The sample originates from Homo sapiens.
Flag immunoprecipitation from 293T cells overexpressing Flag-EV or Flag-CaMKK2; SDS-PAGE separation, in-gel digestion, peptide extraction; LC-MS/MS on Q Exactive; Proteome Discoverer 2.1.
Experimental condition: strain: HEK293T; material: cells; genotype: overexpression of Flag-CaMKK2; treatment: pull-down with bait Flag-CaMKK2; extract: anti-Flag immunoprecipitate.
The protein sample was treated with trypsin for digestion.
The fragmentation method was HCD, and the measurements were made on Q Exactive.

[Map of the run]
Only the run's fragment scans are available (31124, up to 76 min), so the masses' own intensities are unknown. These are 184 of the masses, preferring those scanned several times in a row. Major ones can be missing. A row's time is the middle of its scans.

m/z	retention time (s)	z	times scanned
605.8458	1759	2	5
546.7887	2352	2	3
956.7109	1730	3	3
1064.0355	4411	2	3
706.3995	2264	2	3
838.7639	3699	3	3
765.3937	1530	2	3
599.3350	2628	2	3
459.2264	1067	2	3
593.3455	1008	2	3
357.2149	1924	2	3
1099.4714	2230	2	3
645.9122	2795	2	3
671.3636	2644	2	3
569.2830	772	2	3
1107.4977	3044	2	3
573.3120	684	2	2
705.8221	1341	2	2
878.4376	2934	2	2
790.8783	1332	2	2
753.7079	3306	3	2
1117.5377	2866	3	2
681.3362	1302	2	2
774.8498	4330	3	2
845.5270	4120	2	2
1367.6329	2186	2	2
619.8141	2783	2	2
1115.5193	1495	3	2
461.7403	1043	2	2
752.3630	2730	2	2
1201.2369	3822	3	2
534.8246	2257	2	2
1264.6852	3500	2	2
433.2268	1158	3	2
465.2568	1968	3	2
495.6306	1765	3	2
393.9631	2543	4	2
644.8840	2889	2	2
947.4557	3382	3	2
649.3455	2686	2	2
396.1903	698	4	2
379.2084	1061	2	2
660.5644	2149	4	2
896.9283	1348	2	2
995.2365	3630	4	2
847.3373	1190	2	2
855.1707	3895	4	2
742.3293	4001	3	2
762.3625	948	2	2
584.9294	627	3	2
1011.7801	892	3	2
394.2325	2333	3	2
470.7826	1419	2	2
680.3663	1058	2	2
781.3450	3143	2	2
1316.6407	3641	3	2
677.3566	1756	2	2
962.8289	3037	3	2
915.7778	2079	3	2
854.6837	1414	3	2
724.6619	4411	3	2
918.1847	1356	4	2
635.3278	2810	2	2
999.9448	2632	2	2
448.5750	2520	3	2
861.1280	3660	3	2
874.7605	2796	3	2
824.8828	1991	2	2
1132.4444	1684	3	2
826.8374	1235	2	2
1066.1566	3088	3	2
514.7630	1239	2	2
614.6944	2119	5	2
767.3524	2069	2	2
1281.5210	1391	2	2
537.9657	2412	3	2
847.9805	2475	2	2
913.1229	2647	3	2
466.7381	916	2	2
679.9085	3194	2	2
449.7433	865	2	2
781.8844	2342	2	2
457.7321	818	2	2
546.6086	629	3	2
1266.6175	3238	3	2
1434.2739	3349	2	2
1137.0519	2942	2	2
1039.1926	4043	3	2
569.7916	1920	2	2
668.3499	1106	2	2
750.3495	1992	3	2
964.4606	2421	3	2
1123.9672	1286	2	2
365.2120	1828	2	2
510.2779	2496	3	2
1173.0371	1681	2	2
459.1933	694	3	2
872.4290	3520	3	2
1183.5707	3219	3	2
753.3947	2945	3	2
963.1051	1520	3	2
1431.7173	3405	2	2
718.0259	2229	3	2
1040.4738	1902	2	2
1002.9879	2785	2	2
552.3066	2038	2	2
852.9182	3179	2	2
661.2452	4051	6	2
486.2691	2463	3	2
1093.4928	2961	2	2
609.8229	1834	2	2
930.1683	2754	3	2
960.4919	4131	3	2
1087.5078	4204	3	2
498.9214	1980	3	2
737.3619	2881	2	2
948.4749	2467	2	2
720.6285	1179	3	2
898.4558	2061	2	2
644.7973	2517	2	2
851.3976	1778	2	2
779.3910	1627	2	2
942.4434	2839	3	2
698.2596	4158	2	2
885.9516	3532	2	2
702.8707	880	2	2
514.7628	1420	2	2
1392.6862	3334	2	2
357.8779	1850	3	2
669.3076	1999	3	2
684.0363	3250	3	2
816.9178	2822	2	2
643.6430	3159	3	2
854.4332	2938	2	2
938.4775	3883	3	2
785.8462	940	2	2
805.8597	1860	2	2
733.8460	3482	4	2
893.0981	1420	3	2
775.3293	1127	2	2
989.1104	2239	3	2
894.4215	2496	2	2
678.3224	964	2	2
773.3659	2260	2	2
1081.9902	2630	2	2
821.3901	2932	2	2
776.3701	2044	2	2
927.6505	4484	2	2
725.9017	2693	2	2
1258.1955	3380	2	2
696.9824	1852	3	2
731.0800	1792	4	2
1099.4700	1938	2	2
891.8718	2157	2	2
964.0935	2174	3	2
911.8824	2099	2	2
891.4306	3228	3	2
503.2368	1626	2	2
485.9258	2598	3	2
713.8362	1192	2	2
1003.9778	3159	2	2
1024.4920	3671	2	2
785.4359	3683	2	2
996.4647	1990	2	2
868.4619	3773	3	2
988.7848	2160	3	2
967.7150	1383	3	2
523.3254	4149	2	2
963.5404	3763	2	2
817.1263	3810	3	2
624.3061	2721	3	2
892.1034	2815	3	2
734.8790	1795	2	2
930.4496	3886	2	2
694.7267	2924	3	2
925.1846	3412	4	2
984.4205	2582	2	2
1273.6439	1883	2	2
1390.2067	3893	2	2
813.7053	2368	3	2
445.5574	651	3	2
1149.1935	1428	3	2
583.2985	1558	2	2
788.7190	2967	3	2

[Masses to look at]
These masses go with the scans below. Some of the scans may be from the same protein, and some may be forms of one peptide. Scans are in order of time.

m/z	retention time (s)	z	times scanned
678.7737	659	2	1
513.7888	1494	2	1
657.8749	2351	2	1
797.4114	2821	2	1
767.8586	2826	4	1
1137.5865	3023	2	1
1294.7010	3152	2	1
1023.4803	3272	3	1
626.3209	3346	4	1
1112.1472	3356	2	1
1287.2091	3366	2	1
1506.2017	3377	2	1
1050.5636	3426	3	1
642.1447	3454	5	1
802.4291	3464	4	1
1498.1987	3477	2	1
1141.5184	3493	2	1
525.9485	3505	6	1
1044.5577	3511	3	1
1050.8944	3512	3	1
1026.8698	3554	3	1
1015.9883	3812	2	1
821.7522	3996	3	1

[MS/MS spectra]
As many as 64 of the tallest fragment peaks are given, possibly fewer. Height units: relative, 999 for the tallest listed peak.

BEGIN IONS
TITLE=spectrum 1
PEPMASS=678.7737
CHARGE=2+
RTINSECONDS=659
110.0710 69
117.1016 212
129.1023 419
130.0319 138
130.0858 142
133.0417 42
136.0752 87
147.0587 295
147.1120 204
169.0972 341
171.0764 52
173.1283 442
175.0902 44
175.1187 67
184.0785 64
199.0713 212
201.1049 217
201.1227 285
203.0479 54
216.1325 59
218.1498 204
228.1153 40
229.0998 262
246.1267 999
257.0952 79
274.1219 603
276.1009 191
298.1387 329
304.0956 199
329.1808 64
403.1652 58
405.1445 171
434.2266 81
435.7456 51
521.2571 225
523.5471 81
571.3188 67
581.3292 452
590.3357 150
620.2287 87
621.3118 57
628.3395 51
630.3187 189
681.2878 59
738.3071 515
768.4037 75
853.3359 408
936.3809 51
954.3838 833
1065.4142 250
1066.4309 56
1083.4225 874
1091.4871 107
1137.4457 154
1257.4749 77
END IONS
Best hit: VC[Propionamide]ETDGC[Carbamidomethyl]SSEAK
Assignment confidence: probable
Fragment assignments: y1-H2O+ at 129.10, y1-NH3+ at 130.09, C(cam) immonium at 133.04, y1+ at 147.11, y2-NH3+ at 201.12, y2+ at 218.15, a2+ at 246.13, b2+ at 274.12, int. C[Propionamide]E-CO at 276.10, int. C[Propionamide]E at 304.10, y3-H2O+ at 329.18, b3+ at 403.17, int. C[Propionamide]ET at 405.14, y4+ at 434.23, y5+ at 521.26, y11-H2O++ at 620.23, y6+ at 681.29, y7+ at 738.31, y8+ at 853.34, y9-H2O+ at 936.38, y9+ at 954.38, y10-H2O+ at 1065.41, y10+ at 1083.42, y11+ at 1257.47

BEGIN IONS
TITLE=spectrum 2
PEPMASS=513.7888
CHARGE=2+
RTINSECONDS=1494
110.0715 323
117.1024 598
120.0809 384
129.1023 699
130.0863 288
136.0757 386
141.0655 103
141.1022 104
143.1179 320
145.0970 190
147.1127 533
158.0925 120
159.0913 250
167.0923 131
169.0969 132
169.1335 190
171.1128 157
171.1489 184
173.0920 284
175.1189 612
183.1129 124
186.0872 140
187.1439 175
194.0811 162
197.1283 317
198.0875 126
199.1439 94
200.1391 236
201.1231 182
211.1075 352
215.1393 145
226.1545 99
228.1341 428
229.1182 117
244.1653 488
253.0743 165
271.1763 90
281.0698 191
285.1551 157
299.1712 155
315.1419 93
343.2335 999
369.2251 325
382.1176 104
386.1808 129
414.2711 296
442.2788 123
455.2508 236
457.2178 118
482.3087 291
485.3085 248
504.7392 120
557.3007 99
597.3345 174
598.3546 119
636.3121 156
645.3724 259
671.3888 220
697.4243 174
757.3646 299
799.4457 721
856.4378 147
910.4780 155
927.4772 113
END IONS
Best hit: VQGAWAAPVK
Assignment confidence: secure
Fragment assignments: y1-H2O+ at 129.10, y1-NH3+ at 130.09, y1+ at 147.11, W immonium at 159.09, a2+ at 200.14, b2-NH3+ at 211.11, b2+ at 228.13, b3+ at 285.16, y3+ at 343.23, int. GAWA at 386.18, y4+ at 414.27, y5+ at 485.31, y6+ at 671.39, y8+ at 799.45, y9-NH3+ at 910.48
Likely interfering peptide: TAVC[Carbamidomethyl]DIPPR (2+, m/z 514.76): b2+ at 173.09, y1+ at 175.12, y3+ at 369.23, y4+ at 482.31, y5+ at 597.33, y6+ at 757.36, y7+ at 856.44, y8+ at 927.48

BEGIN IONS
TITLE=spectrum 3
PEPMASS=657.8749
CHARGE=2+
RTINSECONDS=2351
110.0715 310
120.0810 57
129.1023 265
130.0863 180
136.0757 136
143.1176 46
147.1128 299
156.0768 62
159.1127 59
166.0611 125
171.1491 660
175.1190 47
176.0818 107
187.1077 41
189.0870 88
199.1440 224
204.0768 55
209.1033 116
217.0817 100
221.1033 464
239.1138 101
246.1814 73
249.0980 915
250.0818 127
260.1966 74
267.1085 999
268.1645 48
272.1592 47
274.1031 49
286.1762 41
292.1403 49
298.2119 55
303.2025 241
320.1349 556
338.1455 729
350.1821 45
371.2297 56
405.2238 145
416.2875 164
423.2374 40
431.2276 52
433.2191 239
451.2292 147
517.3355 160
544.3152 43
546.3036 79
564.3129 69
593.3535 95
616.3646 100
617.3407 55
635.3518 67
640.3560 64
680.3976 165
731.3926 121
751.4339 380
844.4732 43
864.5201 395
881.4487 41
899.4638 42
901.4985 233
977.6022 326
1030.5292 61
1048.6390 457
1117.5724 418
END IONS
Best hit: EHALLAYTLGVK
Assignment confidence: secure
Fragment assignments: H immonium at 110.07, y1-H2O+ at 129.10, y1-NH3+ at 130.09, Y immonium at 136.08, y1+ at 147.11, int. HA at 209.10, a2+ at 239.11, y2+ at 246.18, b2-H2O+ at 249.10, b2+ at 267.11, int. TLG at 272.16, y3-NH3+ at 286.18, int. ALL at 298.21, y3+ at 303.20, b3-H2O+ at 320.13, b3+ at 338.15, int. TLGV at 371.23, y4+ at 416.29, a4+ at 423.24, b4-H2O+ at 433.22, b4+ at 451.23, y5+ at 517.34, b5-H2O+ at 546.30, b5+ at 564.31, y11++ at 593.35, b6-H2O+ at 617.34, b6+ at 635.35, y6+ at 680.40, y7+ at 751.43, y8+ at 864.52, b8-H2O+ at 881.45, b8+ at 899.46, y9+ at 977.60, y10+ at 1048.64

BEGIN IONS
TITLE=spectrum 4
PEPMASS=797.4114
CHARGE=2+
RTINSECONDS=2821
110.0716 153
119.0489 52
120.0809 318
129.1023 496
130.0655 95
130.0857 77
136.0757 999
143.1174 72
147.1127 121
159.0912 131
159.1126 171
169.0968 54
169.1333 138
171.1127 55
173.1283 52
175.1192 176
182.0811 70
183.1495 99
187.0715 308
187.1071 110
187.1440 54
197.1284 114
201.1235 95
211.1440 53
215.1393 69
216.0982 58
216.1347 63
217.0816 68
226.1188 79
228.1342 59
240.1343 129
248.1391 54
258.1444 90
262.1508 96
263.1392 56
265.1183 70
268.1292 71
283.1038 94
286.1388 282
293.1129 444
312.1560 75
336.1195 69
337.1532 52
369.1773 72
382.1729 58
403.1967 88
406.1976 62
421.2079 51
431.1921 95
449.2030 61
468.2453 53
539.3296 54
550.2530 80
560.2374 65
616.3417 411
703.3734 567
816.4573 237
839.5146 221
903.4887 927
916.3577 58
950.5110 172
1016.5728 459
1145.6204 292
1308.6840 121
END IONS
Best hit: EGVYEISLSPTGVSR
Assignment confidence: secure
Fragment assignments: Y immonium at 136.08, int. VS-CO at 159.11, int. VS-H2O at 169.10, int. IS-CO at 173.13, y1+ at 175.12, b2+ at 187.07, int. VS at 187.11, int. IS at 201.12, a3+ at 258.14, y2+ at 262.15, int. VY at 263.14, int. YE-CO at 265.12, b3-H2O+ at 268.13, b3+ at 286.14, int. YE at 293.11, int. YEI at 406.20, a4+ at 421.21, b4-H2O+ at 431.19, b4+ at 449.20, b5-H2O+ at 560.24, y6+ at 616.34, y7+ at 703.37, y8+ at 816.46, y9+ at 903.49, y10+ at 1016.57, y11+ at 1145.62, y12+ at 1308.68

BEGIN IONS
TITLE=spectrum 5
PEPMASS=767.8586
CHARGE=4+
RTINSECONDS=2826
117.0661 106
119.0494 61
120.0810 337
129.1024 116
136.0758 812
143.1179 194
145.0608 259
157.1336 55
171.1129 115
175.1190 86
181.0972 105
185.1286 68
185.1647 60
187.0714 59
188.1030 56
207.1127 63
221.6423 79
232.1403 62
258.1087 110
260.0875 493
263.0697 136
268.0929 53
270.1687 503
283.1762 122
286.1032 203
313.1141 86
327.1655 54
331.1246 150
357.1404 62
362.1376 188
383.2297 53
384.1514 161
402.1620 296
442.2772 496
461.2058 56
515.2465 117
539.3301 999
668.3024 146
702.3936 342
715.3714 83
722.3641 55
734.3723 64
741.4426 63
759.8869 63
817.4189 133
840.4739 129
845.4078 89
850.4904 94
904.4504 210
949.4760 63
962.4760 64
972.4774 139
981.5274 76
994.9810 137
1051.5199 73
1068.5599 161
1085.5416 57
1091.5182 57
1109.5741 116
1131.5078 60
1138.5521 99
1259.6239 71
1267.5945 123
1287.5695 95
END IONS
Best hit: no confident match

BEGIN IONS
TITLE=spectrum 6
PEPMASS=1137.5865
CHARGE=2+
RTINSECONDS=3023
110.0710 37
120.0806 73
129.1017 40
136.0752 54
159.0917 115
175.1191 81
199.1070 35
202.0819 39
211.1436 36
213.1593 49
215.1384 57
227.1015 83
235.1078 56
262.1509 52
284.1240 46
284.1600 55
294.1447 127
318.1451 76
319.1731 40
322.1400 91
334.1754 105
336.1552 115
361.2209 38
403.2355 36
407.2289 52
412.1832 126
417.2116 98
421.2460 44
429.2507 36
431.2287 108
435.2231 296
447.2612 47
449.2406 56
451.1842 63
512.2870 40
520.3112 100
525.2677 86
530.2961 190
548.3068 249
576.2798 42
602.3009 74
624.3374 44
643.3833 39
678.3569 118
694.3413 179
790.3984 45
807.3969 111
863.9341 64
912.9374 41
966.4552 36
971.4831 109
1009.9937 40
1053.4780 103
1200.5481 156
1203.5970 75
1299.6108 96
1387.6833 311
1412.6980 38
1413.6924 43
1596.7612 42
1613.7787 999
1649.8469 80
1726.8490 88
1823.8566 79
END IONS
Best hit: ITSFVIPEPSPTSQTIQEGSR
Assignment confidence: secure
Fragment assignments: F immonium at 120.08, y1+ at 175.12, int. PT at 199.11, int. IP at 211.14, int. VI at 213.16, b2+ at 215.14, int. PE at 227.10, int. SF at 235.11, y2+ at 262.15, b3-H2O+ at 284.16, int. TSF-H2O at 318.15, y3+ at 319.17, int. SFV at 334.18, int. TSF at 336.16, a4+ at 421.25, b4-H2O+ at 431.23, int. TSFV at 435.22, int. SFVI at 447.26, b4+ at 449.24, a5+ at 520.31, b5-H2O+ at 530.30, b5+ at 548.31, y5+ at 576.28, y11++ at 602.30, b6-H2O+ at 643.38, y13++ at 694.34, y7+ at 790.40, y15++ at 807.40, y16++ at 863.93, y11+ at 1203.60, y13+ at 1387.68, y15-NH3+ at 1596.76, y15+ at 1613.78, y16+ at 1726.85

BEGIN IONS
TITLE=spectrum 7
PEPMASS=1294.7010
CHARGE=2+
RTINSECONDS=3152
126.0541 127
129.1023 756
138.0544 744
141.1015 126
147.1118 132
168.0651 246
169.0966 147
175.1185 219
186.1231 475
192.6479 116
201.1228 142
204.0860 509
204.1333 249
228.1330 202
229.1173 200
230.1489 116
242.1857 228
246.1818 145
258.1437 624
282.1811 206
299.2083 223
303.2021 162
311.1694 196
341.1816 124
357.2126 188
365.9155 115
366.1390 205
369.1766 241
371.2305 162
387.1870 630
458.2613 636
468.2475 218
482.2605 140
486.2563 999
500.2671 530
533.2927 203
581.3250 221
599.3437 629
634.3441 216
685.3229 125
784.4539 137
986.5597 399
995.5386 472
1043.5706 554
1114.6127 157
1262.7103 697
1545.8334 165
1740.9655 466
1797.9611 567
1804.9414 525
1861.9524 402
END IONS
Best hit: VETGVLKPGM[Oxidation]VVTFAPVNVTTE[Carbamidomethyl]VK
Assignment confidence: outside chance
Competing matches: VETGVLKPGM[Oxidation]VVTFAPVNVTTEVK[Carbamidomethyl] (outside chance)
The doubt is over which residue is modified.
Fragment assignments (best match): y1-H2O+ at 129.10, y1+ at 147.11, a2+ at 201.12, b2+ at 229.12, y2+ at 246.18, int. TGV at 258.14, int. PVN at 311.17, b4-H2O+ at 369.18, int. TGVL at 371.23, b4+ at 387.19, a5+ at 458.26, b5-H2O+ at 468.25, b5+ at 486.26, y4+ at 533.29, b6-H2O+ at 581.33, b6+ at 599.34, y5+ at 634.34, y18++ at 995.54, y9+ at 1043.57, y10+ at 1114.61, prec-CH4SO++ at 1262.71, b15+ at 1545.83, y17+ at 1861.95

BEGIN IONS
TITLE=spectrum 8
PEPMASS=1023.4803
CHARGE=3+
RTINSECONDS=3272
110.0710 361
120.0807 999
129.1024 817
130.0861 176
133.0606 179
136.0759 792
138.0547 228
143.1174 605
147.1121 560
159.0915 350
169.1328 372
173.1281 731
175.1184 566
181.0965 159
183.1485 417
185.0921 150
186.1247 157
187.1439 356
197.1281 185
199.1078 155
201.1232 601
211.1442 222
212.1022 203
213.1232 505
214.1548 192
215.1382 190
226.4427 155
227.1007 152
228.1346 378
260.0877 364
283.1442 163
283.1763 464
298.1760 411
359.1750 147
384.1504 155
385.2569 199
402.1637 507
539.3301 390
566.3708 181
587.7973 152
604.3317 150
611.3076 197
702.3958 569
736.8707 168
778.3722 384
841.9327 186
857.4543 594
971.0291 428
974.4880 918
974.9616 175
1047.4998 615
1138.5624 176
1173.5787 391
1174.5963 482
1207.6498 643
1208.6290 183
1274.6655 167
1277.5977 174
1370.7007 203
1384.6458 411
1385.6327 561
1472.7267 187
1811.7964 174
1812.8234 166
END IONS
Best hit: SGDAAIVDM[Oxidation]VPGKPMC[Carbamidomethyl]VE[Carbamidomethyl]SFSDYPPLGR
Assignment confidence: outside chance
Competing matches: SGDAAIVDM[Oxidation]VPGK[Carbamidomethyl]PMC[Carbamidomethyl]VESFSDYPPLGR (outside chance); SGDAAIVDM[Oxidation]VPGKPM[Carbamidomethyl]C[Carbamidomethyl]VESFSDYPPLGR (outside chance)
The doubt is over which residue is modified.
Fragment assignments (best match): F immonium at 120.08, Y immonium at 136.08, y1+ at 175.12, b3+ at 260.09, int. PGK at 283.18, b5-H2O+ at 384.15, b5+ at 402.16, y5+ at 539.33, y6+ at 702.40, y18++ at 1047.50, y10+ at 1138.56, y22++ at 1277.60, y15+ at 1811.80

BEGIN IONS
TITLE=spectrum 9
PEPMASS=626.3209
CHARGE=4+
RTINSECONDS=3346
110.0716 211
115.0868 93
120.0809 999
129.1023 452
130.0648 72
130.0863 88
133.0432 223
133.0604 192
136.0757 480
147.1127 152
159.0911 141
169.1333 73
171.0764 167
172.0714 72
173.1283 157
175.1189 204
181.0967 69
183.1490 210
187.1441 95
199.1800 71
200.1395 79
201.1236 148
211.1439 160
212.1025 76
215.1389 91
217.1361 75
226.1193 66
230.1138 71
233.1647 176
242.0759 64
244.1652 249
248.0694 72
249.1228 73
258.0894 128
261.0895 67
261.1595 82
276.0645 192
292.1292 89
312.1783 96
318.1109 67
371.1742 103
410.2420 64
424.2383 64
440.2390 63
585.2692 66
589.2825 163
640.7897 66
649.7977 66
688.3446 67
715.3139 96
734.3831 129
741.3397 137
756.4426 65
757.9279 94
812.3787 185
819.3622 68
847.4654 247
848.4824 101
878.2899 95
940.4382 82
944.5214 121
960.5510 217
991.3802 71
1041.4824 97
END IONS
Best hit: IPLDHGTLLIMEGATQADWQHR
Assignment confidence: secure
Fragment assignments: H immonium at 110.07, W immonium at 159.09, y1+ at 175.12, a2+ at 183.15, b2+ at 211.14, int. GAT-H2O at 212.10, int. GAT at 230.11, y2+ at 312.18, int. MEG at 318.11, y5++ at 371.17, b8++ at 424.24, y3+ at 440.24, y10++ at 585.27, y11-H2O++ at 640.79, y11++ at 649.80, y12++ at 715.31, b7+ at 734.38, y5+ at 741.34, y6+ at 812.38, b8+ at 847.47, y7+ at 940.44, b9+ at 960.55, y8+ at 1041.48

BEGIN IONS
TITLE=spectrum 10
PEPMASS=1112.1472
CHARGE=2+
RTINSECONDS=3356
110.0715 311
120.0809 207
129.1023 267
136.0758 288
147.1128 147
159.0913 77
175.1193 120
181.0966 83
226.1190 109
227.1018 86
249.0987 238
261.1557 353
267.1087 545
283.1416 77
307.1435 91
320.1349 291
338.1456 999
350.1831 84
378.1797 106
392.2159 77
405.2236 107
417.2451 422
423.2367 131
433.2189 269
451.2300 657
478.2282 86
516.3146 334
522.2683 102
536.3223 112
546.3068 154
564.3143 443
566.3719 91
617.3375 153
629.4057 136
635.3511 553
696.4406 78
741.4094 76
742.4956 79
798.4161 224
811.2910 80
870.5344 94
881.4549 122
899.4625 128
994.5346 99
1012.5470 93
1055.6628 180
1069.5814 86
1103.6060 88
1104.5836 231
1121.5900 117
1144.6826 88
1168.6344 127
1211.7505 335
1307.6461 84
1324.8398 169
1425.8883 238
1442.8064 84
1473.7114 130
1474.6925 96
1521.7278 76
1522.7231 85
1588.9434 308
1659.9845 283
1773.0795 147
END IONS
Against scan 3, this peptide measures about 908.54 Da heavier. Shared peaks include scan 3's b2+, b3+, b4+, b5+, b6+, b8+ and y1+. Moved by the same mass: that scan's y3+ to 1211.75 (y11+ here), y4+ to 1324.84 (y12+ here), y5+ to 1425.89 (y13+ here), y6+ to 1588.94 (y14+ here), y7+ to 1659.98 (y15+ here).
Best hit: EHALLAYTLGVK[Carbamidomethyl]QLIVGVNK
Assignment confidence: probable
Fragment assignments: H immonium at 110.07, y1-H2O+ at 129.10, Y immonium at 136.08, y1+ at 147.11, b2-H2O+ at 249.10, y2+ at 261.16, b2+ at 267.11, b3-H2O+ at 320.13, b3+ at 338.15, y4+ at 417.25, a4+ at 423.24, b4-H2O+ at 433.22, b4+ at 451.23, y5+ at 516.31, a5+ at 536.32, b5-H2O+ at 546.31, b5+ at 564.31, b6-H2O+ at 617.34, y6+ at 629.41, b6+ at 635.35, b13++ at 741.41, b7+ at 798.42, y8+ at 870.53, b8-H2O+ at 881.45, b8+ at 899.46, b9-H2O+ at 994.53, b9+ at 1012.55, y9+ at 1055.66, b11+ at 1168.63, y11+ at 1211.75, y12+ at 1324.84, y13+ at 1425.89, y14+ at 1588.94, y15+ at 1659.98, y16+ at 1773.08

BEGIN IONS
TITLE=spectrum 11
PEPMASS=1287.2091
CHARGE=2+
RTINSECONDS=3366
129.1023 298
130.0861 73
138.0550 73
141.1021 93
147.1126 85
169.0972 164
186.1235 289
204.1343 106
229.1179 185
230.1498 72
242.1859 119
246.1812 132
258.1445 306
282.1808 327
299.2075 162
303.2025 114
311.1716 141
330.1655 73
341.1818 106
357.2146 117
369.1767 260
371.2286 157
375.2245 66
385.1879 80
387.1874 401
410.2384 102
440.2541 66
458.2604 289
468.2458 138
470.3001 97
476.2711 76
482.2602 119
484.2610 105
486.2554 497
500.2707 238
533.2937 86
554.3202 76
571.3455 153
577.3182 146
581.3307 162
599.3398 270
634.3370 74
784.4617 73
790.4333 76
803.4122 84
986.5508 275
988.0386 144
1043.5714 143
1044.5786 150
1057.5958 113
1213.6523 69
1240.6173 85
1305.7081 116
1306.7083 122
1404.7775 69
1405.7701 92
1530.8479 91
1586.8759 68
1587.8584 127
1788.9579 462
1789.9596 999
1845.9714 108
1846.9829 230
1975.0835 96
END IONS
Best hit: VETGVLK[Carboxymethyl]PGMVVTFAPVNVTTEVK
Assignment confidence: uncertain
Fragment assignments: y1-H2O+ at 129.10, y1-NH3+ at 130.09, int. AP-CO at 141.10, y1+ at 147.11, int. AP at 169.10, b2+ at 229.12, y2+ at 246.18, int. TGV at 258.14, int. PVN at 311.17, b3+ at 330.17, int. K[Carboxymethyl]PG at 341.18, y3-H2O+ at 357.21, b4-H2O+ at 369.18, int. TGVL at 371.23, y3+ at 375.22, int. PGMV at 385.19, b4+ at 387.19, int. PVNV at 410.24, y4-H2O+ at 458.26, b5-H2O+ at 468.25, y4+ at 476.27, int. PGMVV at 484.26, b5+ at 486.26, a6+ at 571.35, y5+ at 577.32, b6-H2O+ at 581.33, b6+ at 599.34, y7+ at 790.43, y9+ at 986.55, y18++ at 988.04, y19++ at 1044.58, y10+ at 1057.60, y12+ at 1305.71, y12+ isotope at 1306.71, y13+ at 1404.78, y13+ isotope at 1405.77, b15+ at 1587.86, y17+ at 1788.96, y18+ at 1975.08

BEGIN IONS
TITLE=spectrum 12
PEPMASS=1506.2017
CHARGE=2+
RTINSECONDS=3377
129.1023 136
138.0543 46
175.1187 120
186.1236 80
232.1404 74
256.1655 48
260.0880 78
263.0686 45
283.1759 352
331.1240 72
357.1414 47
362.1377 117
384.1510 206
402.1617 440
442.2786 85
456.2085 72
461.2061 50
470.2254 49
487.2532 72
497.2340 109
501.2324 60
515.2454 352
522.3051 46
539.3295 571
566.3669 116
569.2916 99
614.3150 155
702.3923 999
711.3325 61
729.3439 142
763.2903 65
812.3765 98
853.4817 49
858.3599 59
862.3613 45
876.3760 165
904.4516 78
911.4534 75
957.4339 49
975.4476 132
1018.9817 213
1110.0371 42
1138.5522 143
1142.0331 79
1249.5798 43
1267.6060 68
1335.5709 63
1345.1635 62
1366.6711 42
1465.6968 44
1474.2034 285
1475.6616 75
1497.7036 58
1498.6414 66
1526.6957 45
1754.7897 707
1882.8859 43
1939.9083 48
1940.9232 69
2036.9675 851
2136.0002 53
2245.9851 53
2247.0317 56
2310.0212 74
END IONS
Best hit: SGDAAIVDM[Oxidation]VPGKPMC[Carbamidomethyl]VESFSDYPPLGR
Assignment confidence: secure
Fragment assignments: y1+ at 175.12, int. GK at 186.12, y2+ at 232.14, int. AAI at 256.17, b3+ at 260.09, int. DM[Oxidation] at 263.07, int. PGK at 283.18, b4+ at 331.12, int. VDM[Oxidation] at 362.14, b5-H2O+ at 384.15, b5+ at 402.16, y4+ at 442.28, int. VDM[Oxidation]V at 461.21, a6+ at 487.25, b6-H2O+ at 497.23, b6+ at 515.25, y5-NH3+ at 522.31, y5+ at 539.33, b7+ at 614.32, y6+ at 702.39, b8-H2O+ at 711.33, b8+ at 729.34, b9-CH4SO+ at 812.38, b9-H2O+ at 858.36, b9+ at 876.38, y8+ at 904.45, b10-CH4SO+ at 911.45, b10-H2O+ at 957.43, b10+ at 975.45, y18++ at 1018.98, y20-CH4SO++ at 1110.04, y10+ at 1138.55, y20++ at 1142.03, y11-H2O+ at 1249.58, y11+ at 1267.61, y12+ at 1366.67, prec-CH4SO++ at 1474.20, y13+ at 1526.70, y15+ at 1754.79, y16+ at 1882.89, y17+ at 1939.91, y17+ isotope at 1940.92, y18+ at 2036.97, b22+ at 2310.02

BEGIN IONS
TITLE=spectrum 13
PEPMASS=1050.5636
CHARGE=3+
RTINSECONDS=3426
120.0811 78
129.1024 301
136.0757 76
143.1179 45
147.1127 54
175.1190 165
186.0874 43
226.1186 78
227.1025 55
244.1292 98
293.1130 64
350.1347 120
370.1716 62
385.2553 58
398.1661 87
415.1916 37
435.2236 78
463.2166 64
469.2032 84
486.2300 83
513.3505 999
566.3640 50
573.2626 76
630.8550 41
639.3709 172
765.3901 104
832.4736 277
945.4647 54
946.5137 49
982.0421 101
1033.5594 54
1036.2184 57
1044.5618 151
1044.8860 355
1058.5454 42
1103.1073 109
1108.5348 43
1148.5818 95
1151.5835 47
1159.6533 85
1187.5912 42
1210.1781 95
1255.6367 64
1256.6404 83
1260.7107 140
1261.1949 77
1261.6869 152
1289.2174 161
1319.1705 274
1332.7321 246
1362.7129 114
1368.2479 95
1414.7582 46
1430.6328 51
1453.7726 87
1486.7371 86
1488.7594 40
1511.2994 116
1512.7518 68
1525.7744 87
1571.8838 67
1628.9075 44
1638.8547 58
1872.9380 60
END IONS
Best hit: KDGNASGTTLLEALDC[Carbamidomethyl]ILPPTRPTDKPLR
Assignment confidence: secure
Fragment assignments: y1+ at 175.12, int. NA at 186.09, b2-H2O+ at 226.12, b2-NH3+ at 227.10, b2+ at 244.13, y3+ at 385.26, b4-NH3+ at 398.17, b4+ at 415.19, b5-NH3+ at 469.20, b5+ at 486.23, y4+ at 513.35, b6+ at 573.26, y11-NH3++ at 630.86, y11++ at 639.37, y14++ at 832.47, b10+ at 945.46, y16++ at 946.51, y17++ at 982.04, prec-H2O+++ at 1044.56, prec-NH3+++ at 1044.89, b11+ at 1058.55, y19++ at 1103.11, y20++ at 1159.65, b12+ at 1187.59, y21++ at 1210.18, y22++ at 1260.71, y23++ at 1289.22, b25++ at 1319.17, y24++ at 1332.73, y25++ at 1368.25, y27++ at 1453.77, b15+ at 1486.74, y28++ at 1511.30, b18+ at 1872.94

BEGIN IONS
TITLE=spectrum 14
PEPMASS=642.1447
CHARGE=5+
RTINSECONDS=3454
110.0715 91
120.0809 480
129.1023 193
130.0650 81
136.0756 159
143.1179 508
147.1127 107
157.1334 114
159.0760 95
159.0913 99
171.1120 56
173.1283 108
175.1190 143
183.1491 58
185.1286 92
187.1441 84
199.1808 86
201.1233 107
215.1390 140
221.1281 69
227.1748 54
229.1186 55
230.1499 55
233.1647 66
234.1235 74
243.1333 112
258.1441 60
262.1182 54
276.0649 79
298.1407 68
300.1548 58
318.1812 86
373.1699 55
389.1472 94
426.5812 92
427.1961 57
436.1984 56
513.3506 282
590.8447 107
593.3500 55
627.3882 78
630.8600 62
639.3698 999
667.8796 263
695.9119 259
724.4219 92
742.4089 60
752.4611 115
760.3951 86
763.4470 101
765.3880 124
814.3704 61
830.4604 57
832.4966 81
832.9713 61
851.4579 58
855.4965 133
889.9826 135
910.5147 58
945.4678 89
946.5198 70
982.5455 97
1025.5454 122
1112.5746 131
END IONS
Best hit: KDGNASGTTLLE[Carbamidomethyl]ALDC[Carbamidomethyl]ILPPTRPTDKPLR
Assignment confidence: outside chance
Fragment assignments: y1+ at 175.12, int. ALD at 300.15, int. LDC[Carbamidomethyl] at 389.15, y11+++ at 426.58, y4+ at 513.35, y10++ at 590.84, y11-NH3++ at 630.86, y11++ at 639.37, y12++ at 695.91, y13++ at 752.46, b9-H2O+ at 814.37, y15++ at 889.98, b10+ at 945.47, y16++ at 946.52

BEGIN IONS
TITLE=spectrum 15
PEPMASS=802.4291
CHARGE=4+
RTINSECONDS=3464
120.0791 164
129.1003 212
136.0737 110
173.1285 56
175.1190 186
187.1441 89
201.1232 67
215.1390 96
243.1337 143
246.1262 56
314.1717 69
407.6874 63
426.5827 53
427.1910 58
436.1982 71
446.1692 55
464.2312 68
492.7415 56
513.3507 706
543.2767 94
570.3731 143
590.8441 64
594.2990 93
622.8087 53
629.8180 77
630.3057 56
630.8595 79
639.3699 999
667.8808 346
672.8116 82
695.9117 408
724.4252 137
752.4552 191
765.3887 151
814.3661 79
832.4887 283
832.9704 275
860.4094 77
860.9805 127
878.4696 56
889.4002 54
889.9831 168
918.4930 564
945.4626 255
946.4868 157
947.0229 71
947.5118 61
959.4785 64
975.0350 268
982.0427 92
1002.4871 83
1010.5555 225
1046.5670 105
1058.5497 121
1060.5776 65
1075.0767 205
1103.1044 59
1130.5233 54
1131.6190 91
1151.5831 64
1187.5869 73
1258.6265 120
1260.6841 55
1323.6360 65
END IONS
Best hit: KDGNASGTTLLEALD[Carbamidomethyl]C[Carbamidomethyl]ILPPTRPTDKPLR
Assignment confidence: outside chance
Fragment assignments: y1+ at 175.12, int. TL-CO at 187.14, int. TL at 215.14, int. LE at 243.13, int. LEA at 314.17, b9-H2O++ at 407.69, y11+++ at 426.58, int. LD[Carbamidomethyl]C[Carbamidomethyl] at 446.17, b10-H2O++ at 464.23, y4+ at 513.35, y10++ at 590.84, b12++ at 594.30, b13++ at 629.82, y11-NH3++ at 630.86, y11++ at 639.37, y12++ at 695.91, y13++ at 752.46, b9-H2O+ at 814.37, y15++ at 918.49, b10+ at 945.46, y16++ at 975.04, y17++ at 1010.56, b11+ at 1058.55, y18++ at 1075.08, y19++ at 1131.62, b12+ at 1187.59, b13+ at 1258.63

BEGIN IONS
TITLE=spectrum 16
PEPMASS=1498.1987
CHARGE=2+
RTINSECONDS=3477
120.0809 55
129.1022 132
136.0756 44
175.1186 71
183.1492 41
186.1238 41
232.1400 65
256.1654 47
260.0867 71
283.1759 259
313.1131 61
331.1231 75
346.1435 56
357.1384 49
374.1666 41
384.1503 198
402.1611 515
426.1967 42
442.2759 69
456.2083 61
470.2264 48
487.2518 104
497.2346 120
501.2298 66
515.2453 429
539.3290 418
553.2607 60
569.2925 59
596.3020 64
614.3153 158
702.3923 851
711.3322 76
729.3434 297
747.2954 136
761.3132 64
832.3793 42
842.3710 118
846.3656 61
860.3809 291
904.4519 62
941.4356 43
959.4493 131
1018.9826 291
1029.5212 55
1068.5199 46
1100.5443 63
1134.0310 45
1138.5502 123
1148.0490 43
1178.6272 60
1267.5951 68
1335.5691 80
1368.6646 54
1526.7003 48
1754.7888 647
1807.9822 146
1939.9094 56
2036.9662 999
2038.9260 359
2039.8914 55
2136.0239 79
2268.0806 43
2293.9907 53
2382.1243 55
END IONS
Against scan 12, this peptide measures about 16.01 Da lighter. The peaks in common include that scan's y8+, y10+, y11+, y13+, y15+, y17+, y18+ and y18++. Moved by the same mass, divided by the ion's charge: scan 12's b9+ to 860.38, b10+ to 959.45, b22+ to 2293.99, y20++ to 1134.03.
Best hit: SGDAAIVDMVPGKPMC[Carbamidomethyl]VESFSDYPPLGR
Assignment confidence: secure
Fragment assignments: F immonium at 120.08, Y immonium at 136.08, y1+ at 175.12, int. GK at 186.12, y2+ at 232.14, int. AAI at 256.17, b3+ at 260.09, int. PGK at 283.18, b4-H2O+ at 313.11, b4+ at 331.12, int. VDM at 346.14, a5+ at 374.17, b5-H2O+ at 384.15, b5+ at 402.16, y4+ at 442.28, a6+ at 487.25, b6-H2O+ at 497.23, b6+ at 515.25, y5+ at 539.33, b7-H2O+ at 596.30, b7+ at 614.32, y6+ at 702.39, b8-H2O+ at 711.33, b8+ at 729.34, b9-H2O+ at 842.37, b9+ at 860.38, y8+ at 904.45, b10-H2O+ at 941.44, b10+ at 959.45, y18++ at 1018.98, y19++ at 1068.52, y20++ at 1134.03, y10+ at 1138.55, y11+ at 1267.60, y25++ at 1368.66, y13+ at 1526.70, y15+ at 1754.79, y17+ at 1939.91, y18+ at 2036.97, y19+ at 2136.02, b22+ at 2293.99

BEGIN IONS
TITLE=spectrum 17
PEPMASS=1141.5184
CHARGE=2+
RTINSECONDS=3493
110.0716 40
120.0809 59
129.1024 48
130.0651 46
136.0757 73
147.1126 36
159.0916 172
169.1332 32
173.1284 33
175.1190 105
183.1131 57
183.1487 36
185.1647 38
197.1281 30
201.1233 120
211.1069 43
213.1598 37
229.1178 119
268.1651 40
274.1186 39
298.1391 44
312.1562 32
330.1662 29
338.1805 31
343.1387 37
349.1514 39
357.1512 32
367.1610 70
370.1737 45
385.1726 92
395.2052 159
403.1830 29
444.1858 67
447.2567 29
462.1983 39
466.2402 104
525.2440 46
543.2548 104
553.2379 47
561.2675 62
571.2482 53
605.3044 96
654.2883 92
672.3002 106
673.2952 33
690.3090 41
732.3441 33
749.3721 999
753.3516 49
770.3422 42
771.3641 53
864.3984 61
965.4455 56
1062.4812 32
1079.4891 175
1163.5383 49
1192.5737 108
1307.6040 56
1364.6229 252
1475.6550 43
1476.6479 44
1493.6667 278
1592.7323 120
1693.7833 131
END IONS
Best hit: EVSSWTVEGDINTDPWAGYR
Assignment confidence: secure
Fragment assignments: Y immonium at 136.08, W immonium at 159.09, y1+ at 175.12, a2+ at 201.12, b2-H2O+ at 211.11, b2+ at 229.12, int. SW at 274.12, b3-H2O+ at 298.14, int. TVE-H2O at 312.16, int. TVE at 330.17, y2+ at 338.18, b4-H2O+ at 385.17, y3+ at 395.21, b4+ at 403.18, int. SSWT at 462.20, y4+ at 466.24, b5-H2O+ at 571.25, b6-H2O+ at 672.30, b6+ at 690.31, y6-NH3+ at 732.34, y6+ at 749.37, b7-H2O+ at 771.36, y7+ at 864.40, y8+ at 965.45, y9+ at 1079.49, y10+ at 1192.57, y11+ at 1307.60, y12+ at 1364.62, y13-H2O+ at 1475.66, y13-NH3+ at 1476.65, y13+ at 1493.67, y14+ at 1592.73, y15+ at 1693.78

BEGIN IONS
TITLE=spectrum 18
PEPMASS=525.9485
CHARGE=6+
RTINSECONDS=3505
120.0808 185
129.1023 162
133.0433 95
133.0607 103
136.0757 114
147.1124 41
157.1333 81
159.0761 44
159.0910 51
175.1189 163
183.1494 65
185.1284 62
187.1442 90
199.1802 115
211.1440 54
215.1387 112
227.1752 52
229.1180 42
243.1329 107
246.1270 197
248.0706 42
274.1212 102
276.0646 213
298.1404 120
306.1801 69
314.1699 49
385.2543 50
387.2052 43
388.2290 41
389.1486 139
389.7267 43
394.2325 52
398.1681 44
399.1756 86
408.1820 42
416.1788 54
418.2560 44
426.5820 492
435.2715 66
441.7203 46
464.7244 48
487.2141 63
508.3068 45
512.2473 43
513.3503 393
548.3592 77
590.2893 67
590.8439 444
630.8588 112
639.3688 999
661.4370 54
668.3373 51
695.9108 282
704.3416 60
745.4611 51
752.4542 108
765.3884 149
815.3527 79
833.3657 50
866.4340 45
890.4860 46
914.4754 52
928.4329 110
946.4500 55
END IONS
Relative to scan 13, this peptide measures about 0.98 Da heavier. The peaks in common include scan 13's y1+, y3+, y4+ and y11++. Shifted by that mass: scan 13's b4+ to 416.18, b5+ to 487.21, b10+ to 946.45.
Best hit: KDGN[Deamidated]ASGTTLLEALDC[Carbamidomethyl]ILPPTRPTDKPLR
Assignment confidence: probable
Fragment assignments: C(cam) immonium at 133.04, int. AL-CO at 157.13, int. AS at 159.08, y1+ at 175.12, int. LP-CO at 183.15, int. AL at 185.13, int. TL-CO at 187.14, int. LL-CO at 199.18, int. LP at 211.14, int. TL at 215.14, int. LL at 227.18, int. LD at 229.12, int. LE at 243.13, int. C[Carbamidomethyl]I-CO at 246.13, int. DC[Carbamidomethyl]-CO at 248.07, int. C[Carbamidomethyl]I at 274.12, int. DC[Carbamidomethyl] at 276.06, y5-NH3++ at 306.18, int. LEA at 314.17, y3+ at 385.25, int. C[Carbamidomethyl]IL at 387.21, int. LDC[Carbamidomethyl] at 389.15, y10+++ at 394.23, b4-H2O+ at 398.17, b9-H2O++ at 408.18, b4+ at 416.18, y11+++ at 426.58, b10-H2O++ at 464.72, b5+ at 487.21, y4+ at 513.35, y10++ at 590.84, y11-NH3++ at 630.86, y11++ at 639.37, int. PTRPTD at 668.34, y12++ at 695.91, y13++ at 752.45, b9-H2O+ at 815.35, b9+ at 833.37, b10-H2O+ at 928.43, b10+ at 946.45

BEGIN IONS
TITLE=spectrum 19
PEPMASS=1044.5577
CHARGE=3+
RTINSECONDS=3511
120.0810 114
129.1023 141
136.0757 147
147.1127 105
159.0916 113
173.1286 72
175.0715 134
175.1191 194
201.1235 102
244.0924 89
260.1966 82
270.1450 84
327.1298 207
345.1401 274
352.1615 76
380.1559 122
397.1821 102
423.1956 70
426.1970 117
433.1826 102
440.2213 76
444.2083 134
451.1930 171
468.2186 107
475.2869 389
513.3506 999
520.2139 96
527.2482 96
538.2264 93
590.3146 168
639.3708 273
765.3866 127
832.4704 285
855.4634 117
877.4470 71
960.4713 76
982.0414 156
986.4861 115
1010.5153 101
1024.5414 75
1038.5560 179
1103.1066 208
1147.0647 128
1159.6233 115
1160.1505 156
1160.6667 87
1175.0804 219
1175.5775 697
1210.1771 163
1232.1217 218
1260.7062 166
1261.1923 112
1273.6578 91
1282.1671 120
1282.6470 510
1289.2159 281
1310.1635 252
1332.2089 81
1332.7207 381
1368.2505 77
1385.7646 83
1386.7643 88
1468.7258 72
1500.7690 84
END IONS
Best hit: KD[Dehydrated]GNASGTTLLEALDC[Carbamidomethyl]ILPPTRPTDKPLR
Assignment confidence: outside chance
Fragment assignments: y1+ at 175.12, b4-NH3+ at 380.16, b4+ at 397.18, b5-NH3+ at 451.19, b5+ at 468.22, y4+ at 513.35, b6-NH3+ at 538.23, y11++ at 639.37, y14++ at 832.47, y17++ at 982.04, prec-H2O+++ at 1038.56, y19++ at 1103.11, y21++ at 1210.18, y22++ at 1260.71, y23++ at 1289.22, b25++ at 1310.16, y24++ at 1332.72, y25++ at 1368.25, b15+ at 1468.73

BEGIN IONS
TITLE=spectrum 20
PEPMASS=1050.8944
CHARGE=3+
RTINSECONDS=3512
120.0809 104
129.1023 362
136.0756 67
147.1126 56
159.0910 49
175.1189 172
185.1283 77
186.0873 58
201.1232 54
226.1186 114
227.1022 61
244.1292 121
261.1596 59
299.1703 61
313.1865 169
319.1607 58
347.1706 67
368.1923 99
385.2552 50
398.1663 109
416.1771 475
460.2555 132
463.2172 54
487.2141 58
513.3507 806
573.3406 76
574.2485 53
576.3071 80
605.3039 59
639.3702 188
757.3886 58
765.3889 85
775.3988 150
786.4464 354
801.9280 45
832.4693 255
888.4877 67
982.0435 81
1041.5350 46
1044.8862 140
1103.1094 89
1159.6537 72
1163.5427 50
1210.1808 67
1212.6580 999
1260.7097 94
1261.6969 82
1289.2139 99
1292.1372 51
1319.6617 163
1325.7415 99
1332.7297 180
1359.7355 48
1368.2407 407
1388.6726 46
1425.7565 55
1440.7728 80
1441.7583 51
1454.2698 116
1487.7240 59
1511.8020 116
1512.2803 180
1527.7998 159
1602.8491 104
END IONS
The same neutral mass as scan 18, in a different charge state and at about the same time. Shared peaks include that scan's b4+, b5+, y1+, y3+, y4+ and y11++.
Best hit: KDGN[Deamidated]ASGTTLLEALDC[Carbamidomethyl]ILPPTRPTDKPLR
Assignment confidence: secure
Fragment assignments: y1+ at 175.12, int. AL at 185.13, b2-H2O+ at 226.12, b2-NH3+ at 227.10, b2+ at 244.13, y3+ at 385.26, b4-H2O+ at 398.17, b4+ at 416.18, b5+ at 487.21, y4+ at 513.35, b6+ at 574.25, y11++ at 639.37, y14++ at 832.47, y17++ at 982.04, b11-H2O+ at 1041.54, prec-H2O+++ at 1044.89, y19++ at 1103.11, y20++ at 1159.65, y21++ at 1210.18, y22++ at 1260.71, y23++ at 1289.21, b25++ at 1319.66, y24++ at 1332.73, y25-NH3++ at 1359.74, y25++ at 1368.24, y26++ at 1425.76, y27++ at 1454.27, b15+ at 1487.72

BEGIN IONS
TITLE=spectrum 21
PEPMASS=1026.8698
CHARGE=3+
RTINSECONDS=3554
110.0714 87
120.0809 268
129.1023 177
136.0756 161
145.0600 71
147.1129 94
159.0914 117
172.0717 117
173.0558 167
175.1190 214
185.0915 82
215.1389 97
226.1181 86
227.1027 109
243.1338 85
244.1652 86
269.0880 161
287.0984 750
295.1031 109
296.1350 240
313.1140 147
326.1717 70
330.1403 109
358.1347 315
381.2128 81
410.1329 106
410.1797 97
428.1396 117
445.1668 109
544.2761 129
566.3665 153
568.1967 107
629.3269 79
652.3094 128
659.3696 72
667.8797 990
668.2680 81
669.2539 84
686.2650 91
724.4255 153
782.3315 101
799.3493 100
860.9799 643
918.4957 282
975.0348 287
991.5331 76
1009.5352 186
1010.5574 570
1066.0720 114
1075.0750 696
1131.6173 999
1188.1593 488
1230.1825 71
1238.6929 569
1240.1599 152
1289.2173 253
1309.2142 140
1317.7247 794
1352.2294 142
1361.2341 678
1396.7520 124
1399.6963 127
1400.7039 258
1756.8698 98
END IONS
Best hit: DGNASGTTLLEALDC[Carbamidomethyl]ILPPTRPTD[Carbamidomethyl]KPLR
Assignment confidence: outside chance
Competing matches: DGNASGTTLLEALDC[Carbamidomethyl]ILPPTRPTDK[Carbamidomethyl]PLR (outside chance)
The doubt is over which residue is modified.
Fragment assignments (best match): a2+ at 145.06, int. GN at 172.07, b2+ at 173.06, y1+ at 175.12, int. TL at 215.14, int. LE at 243.13, b3-H2O+ at 269.09, b3+ at 287.10, a4+ at 330.14, b4+ at 358.13, b5-NH3+ at 428.14, b5+ at 445.17, y11-NH3++ at 659.37, y11++ at 667.88, y12++ at 724.43, y14++ at 860.98, y15++ at 918.50, y16++ at 975.03, y17++ at 1010.56, y18-H2O++ at 1066.07, y18++ at 1075.08, y19++ at 1131.62, y20++ at 1188.16, y21++ at 1238.69, y22++ at 1289.22, y23-NH3++ at 1309.21, y23++ at 1317.72, y24-H2O++ at 1352.23, y24++ at 1361.23, y25++ at 1396.75

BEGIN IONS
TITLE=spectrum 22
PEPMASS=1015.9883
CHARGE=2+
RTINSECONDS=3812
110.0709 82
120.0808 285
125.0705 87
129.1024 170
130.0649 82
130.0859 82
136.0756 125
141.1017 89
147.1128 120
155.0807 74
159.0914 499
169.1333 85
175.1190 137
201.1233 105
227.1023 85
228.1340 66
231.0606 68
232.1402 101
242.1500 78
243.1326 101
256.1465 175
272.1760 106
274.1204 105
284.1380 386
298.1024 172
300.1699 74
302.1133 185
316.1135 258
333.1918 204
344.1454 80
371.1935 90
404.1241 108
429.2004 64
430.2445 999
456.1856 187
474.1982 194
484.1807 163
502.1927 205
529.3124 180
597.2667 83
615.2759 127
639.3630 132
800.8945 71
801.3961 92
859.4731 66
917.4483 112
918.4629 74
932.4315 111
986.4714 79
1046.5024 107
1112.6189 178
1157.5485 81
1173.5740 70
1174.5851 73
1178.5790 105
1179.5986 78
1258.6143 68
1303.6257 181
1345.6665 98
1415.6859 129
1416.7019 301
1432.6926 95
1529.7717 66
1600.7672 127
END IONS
Best hit: EADWILEQLC[Carbamidomethyl]QDVPWK with an M+1 precursor
Assignment confidence: secure
Fragment assignments: y1-H2O+ at 129.10, y1-NH3+ at 130.09, y1+ at 147.11, W immonium at 159.09, b3-H2O+ at 298.10, b3+ at 316.11, y2+ at 333.19, int. LEQ at 371.19, int. C[Carbamidomethyl]QD at 404.12, y3+ at 430.24, a4+ at 474.20, b4-H2O+ at 484.18, b4+ at 502.19, y4+ at 529.31, b5-H2O+ at 597.27, b5+ at 615.28, y7+ at 932.43, y9+ at 1173.57, y9+ isotope at 1174.59, y11+ at 1415.69

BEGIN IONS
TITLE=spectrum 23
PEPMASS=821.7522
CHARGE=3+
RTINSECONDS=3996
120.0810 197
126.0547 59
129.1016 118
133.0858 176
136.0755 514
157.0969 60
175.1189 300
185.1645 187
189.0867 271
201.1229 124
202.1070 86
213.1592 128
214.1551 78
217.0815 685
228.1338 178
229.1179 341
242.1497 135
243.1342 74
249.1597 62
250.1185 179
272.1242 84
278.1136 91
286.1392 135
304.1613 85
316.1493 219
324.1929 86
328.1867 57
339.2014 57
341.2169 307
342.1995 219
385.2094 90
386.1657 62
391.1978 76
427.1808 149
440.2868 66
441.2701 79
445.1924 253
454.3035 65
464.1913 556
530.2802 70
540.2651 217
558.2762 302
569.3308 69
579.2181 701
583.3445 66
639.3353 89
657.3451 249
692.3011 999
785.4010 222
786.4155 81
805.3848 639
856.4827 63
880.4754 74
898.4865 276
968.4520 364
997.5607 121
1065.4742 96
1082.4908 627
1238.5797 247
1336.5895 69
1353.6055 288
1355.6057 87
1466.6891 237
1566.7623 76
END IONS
Best hit: SEVELVQLVIDGVNYLIDC[Carbamidomethyl]ER
Assignment confidence: secure
Fragment assignments: int. GV-CO at 129.10, Y immonium at 136.08, int. GV at 157.10, y1+ at 175.12, int. LV-CO at 185.16, a2+ at 189.09, int. EV-CO at 201.12, int. LV at 213.16, int. QL-CO at 214.16, b2+ at 217.08, int. VQ at 228.13, int. EV at 229.12, int. QL at 242.15, int. EL at 243.13, int. NY-CO at 250.12, int. DGV at 272.12, int. NY at 278.11, int. IDG at 286.14, y2+ at 304.16, b3+ at 316.15, int. VEL-H2O at 324.19, int. VID at 328.19, int. LVQ at 341.22, int. VEL at 342.20, int. VIDG at 385.21, int. DGVN at 386.17, int. NYL at 391.20, b4-H2O+ at 427.18, int. VQLV at 440.29, int. VELV at 441.27, b4+ at 445.19, int. LVQL at 454.30, y3+ at 464.19, a5+ at 530.28, b5-H2O+ at 540.27, b5+ at 558.28, y4+ at 579.22, b6-H2O+ at 639.34, b6+ at 657.35, y5+ at 692.30, b7+ at 785.40, y6+ at 805.38, b8-H2O+ at 880.48, b8+ at 898.49, y7+ at 968.45, b9+ at 997.56, y8-NH3+ at 1065.47, y8+ at 1082.49, y10+ at 1238.58, y11-NH3+ at 1336.59, y11+ at 1353.61, y12+ at 1466.69

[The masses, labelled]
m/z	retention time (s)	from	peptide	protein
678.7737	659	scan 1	VC[Propionamide]ETDGC[Carbamidomethyl]SSEAK	METAP1
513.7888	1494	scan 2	VQGAWAAPVK	ALKBH3
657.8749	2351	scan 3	EHALLAYTLGVK	EEF1A1 (or a close relative)
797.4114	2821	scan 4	EGVYEISLSPTGVSR	ALKBH3
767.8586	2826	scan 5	unknown	-
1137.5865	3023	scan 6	ITSFVIPEPSPTSQTIQEGSR	EIF2D
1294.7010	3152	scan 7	VETGVLKPGM[Oxidation]VVTFAPVNVTTE[Carbamidomethyl]VK (only a guess)	EEF1A1 (or a close relative), if the peptide is right
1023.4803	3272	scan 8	SGDAAIVDM[Oxidation]VPGKPMC[Carbamidomethyl]VE[Carbamidomethyl]SFSDYPPLGR (only a guess)	EEF1A1 (or a close relative), if the peptide is right
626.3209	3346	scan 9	IPLDHGTLLIMEGATQADWQHR	ALKBH3
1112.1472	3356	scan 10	EHALLAYTLGVK[Carbamidomethyl]QLIVGVNK	EEF1A1 (or a close relative)
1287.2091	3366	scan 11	VETGVLK[Carboxymethyl]PGMVVTFAPVNVTTEVK (only a guess)	EEF1A1 (or a close relative), if the peptide is right
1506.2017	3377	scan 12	SGDAAIVDM[Oxidation]VPGKPMC[Carbamidomethyl]VESFSDYPPLGR	EEF1A1 (or a close relative)
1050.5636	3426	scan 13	KDGNASGTTLLEALDC[Carbamidomethyl]ILPPTRPTDKPLR	EEF1A1 (or a close relative)
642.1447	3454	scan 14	KDGNASGTTLLE[Carbamidomethyl]ALDC[Carbamidomethyl]ILPPTRPTDKPLR (only a guess)	EEF1A1 (or a close relative), if the peptide is right
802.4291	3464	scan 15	KDGNASGTTLLEALD[Carbamidomethyl]C[Carbamidomethyl]ILPPTRPTDKPLR (only a guess)	EEF1A1 (or a close relative), if the peptide is right
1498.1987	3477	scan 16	SGDAAIVDMVPGKPMC[Carbamidomethyl]VESFSDYPPLGR	EEF1A1 (or a close relative)
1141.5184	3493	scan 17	EVSSWTVEGDINTDPWAGYR	METAP1
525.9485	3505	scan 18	KDGN[Deamidated]ASGTTLLEALDC[Carbamidomethyl]ILPPTRPTDKPLR	EEF1A1 (or a close relative)
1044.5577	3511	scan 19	KD[Dehydrated]GNASGTTLLEALDC[Carbamidomethyl]ILPPTRPTDKPLR (only a guess)	EEF1A1 (or a close relative), if the peptide is right
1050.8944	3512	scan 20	KDGN[Deamidated]ASGTTLLEALDC[Carbamidomethyl]ILPPTRPTDKPLR	EEF1A1 (or a close relative)
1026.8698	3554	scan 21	DGNASGTTLLEALDC[Carbamidomethyl]ILPPTRPTD[Carbamidomethyl]KPLR (only a guess)	EEF1A1 (or a close relative), if the peptide is right
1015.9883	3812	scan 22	EADWILEQLC[Carbamidomethyl]QDVPWK with an M+1 precursor	ALKBH3
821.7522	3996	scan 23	SEVELVQLVIDGVNYLIDC[Carbamidomethyl]ER	CKMT1A

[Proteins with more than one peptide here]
- Scans 1 and 17: 2 peptides of Methionine aminopeptidase 1 (METAP1, P53582). These scans cover residues 8-19 and 63-82 of its 386 residues.
- Scans 2, 4, 9 and 22: 4 peptides of Alpha-ketoglutarate-dependent dioxygenase alkB homolog 3 (ALKBH3, Q96Q83). These scans cover residues 10-19, 75-89, 101-116 and 237-258 of its 286 residues.
- Scans 3, 10, 12, 13, 16, 18 and 20: 4 peptides of Elongation factor 1-alpha 1 (EEF1A1, P68104). These scans cover residues 135-154, 219-247 and 396-423 of its 462 residues. Each could also come from a close relative. Scans 7, 8, 11, 14, 15, 19 and 21 may belong here too.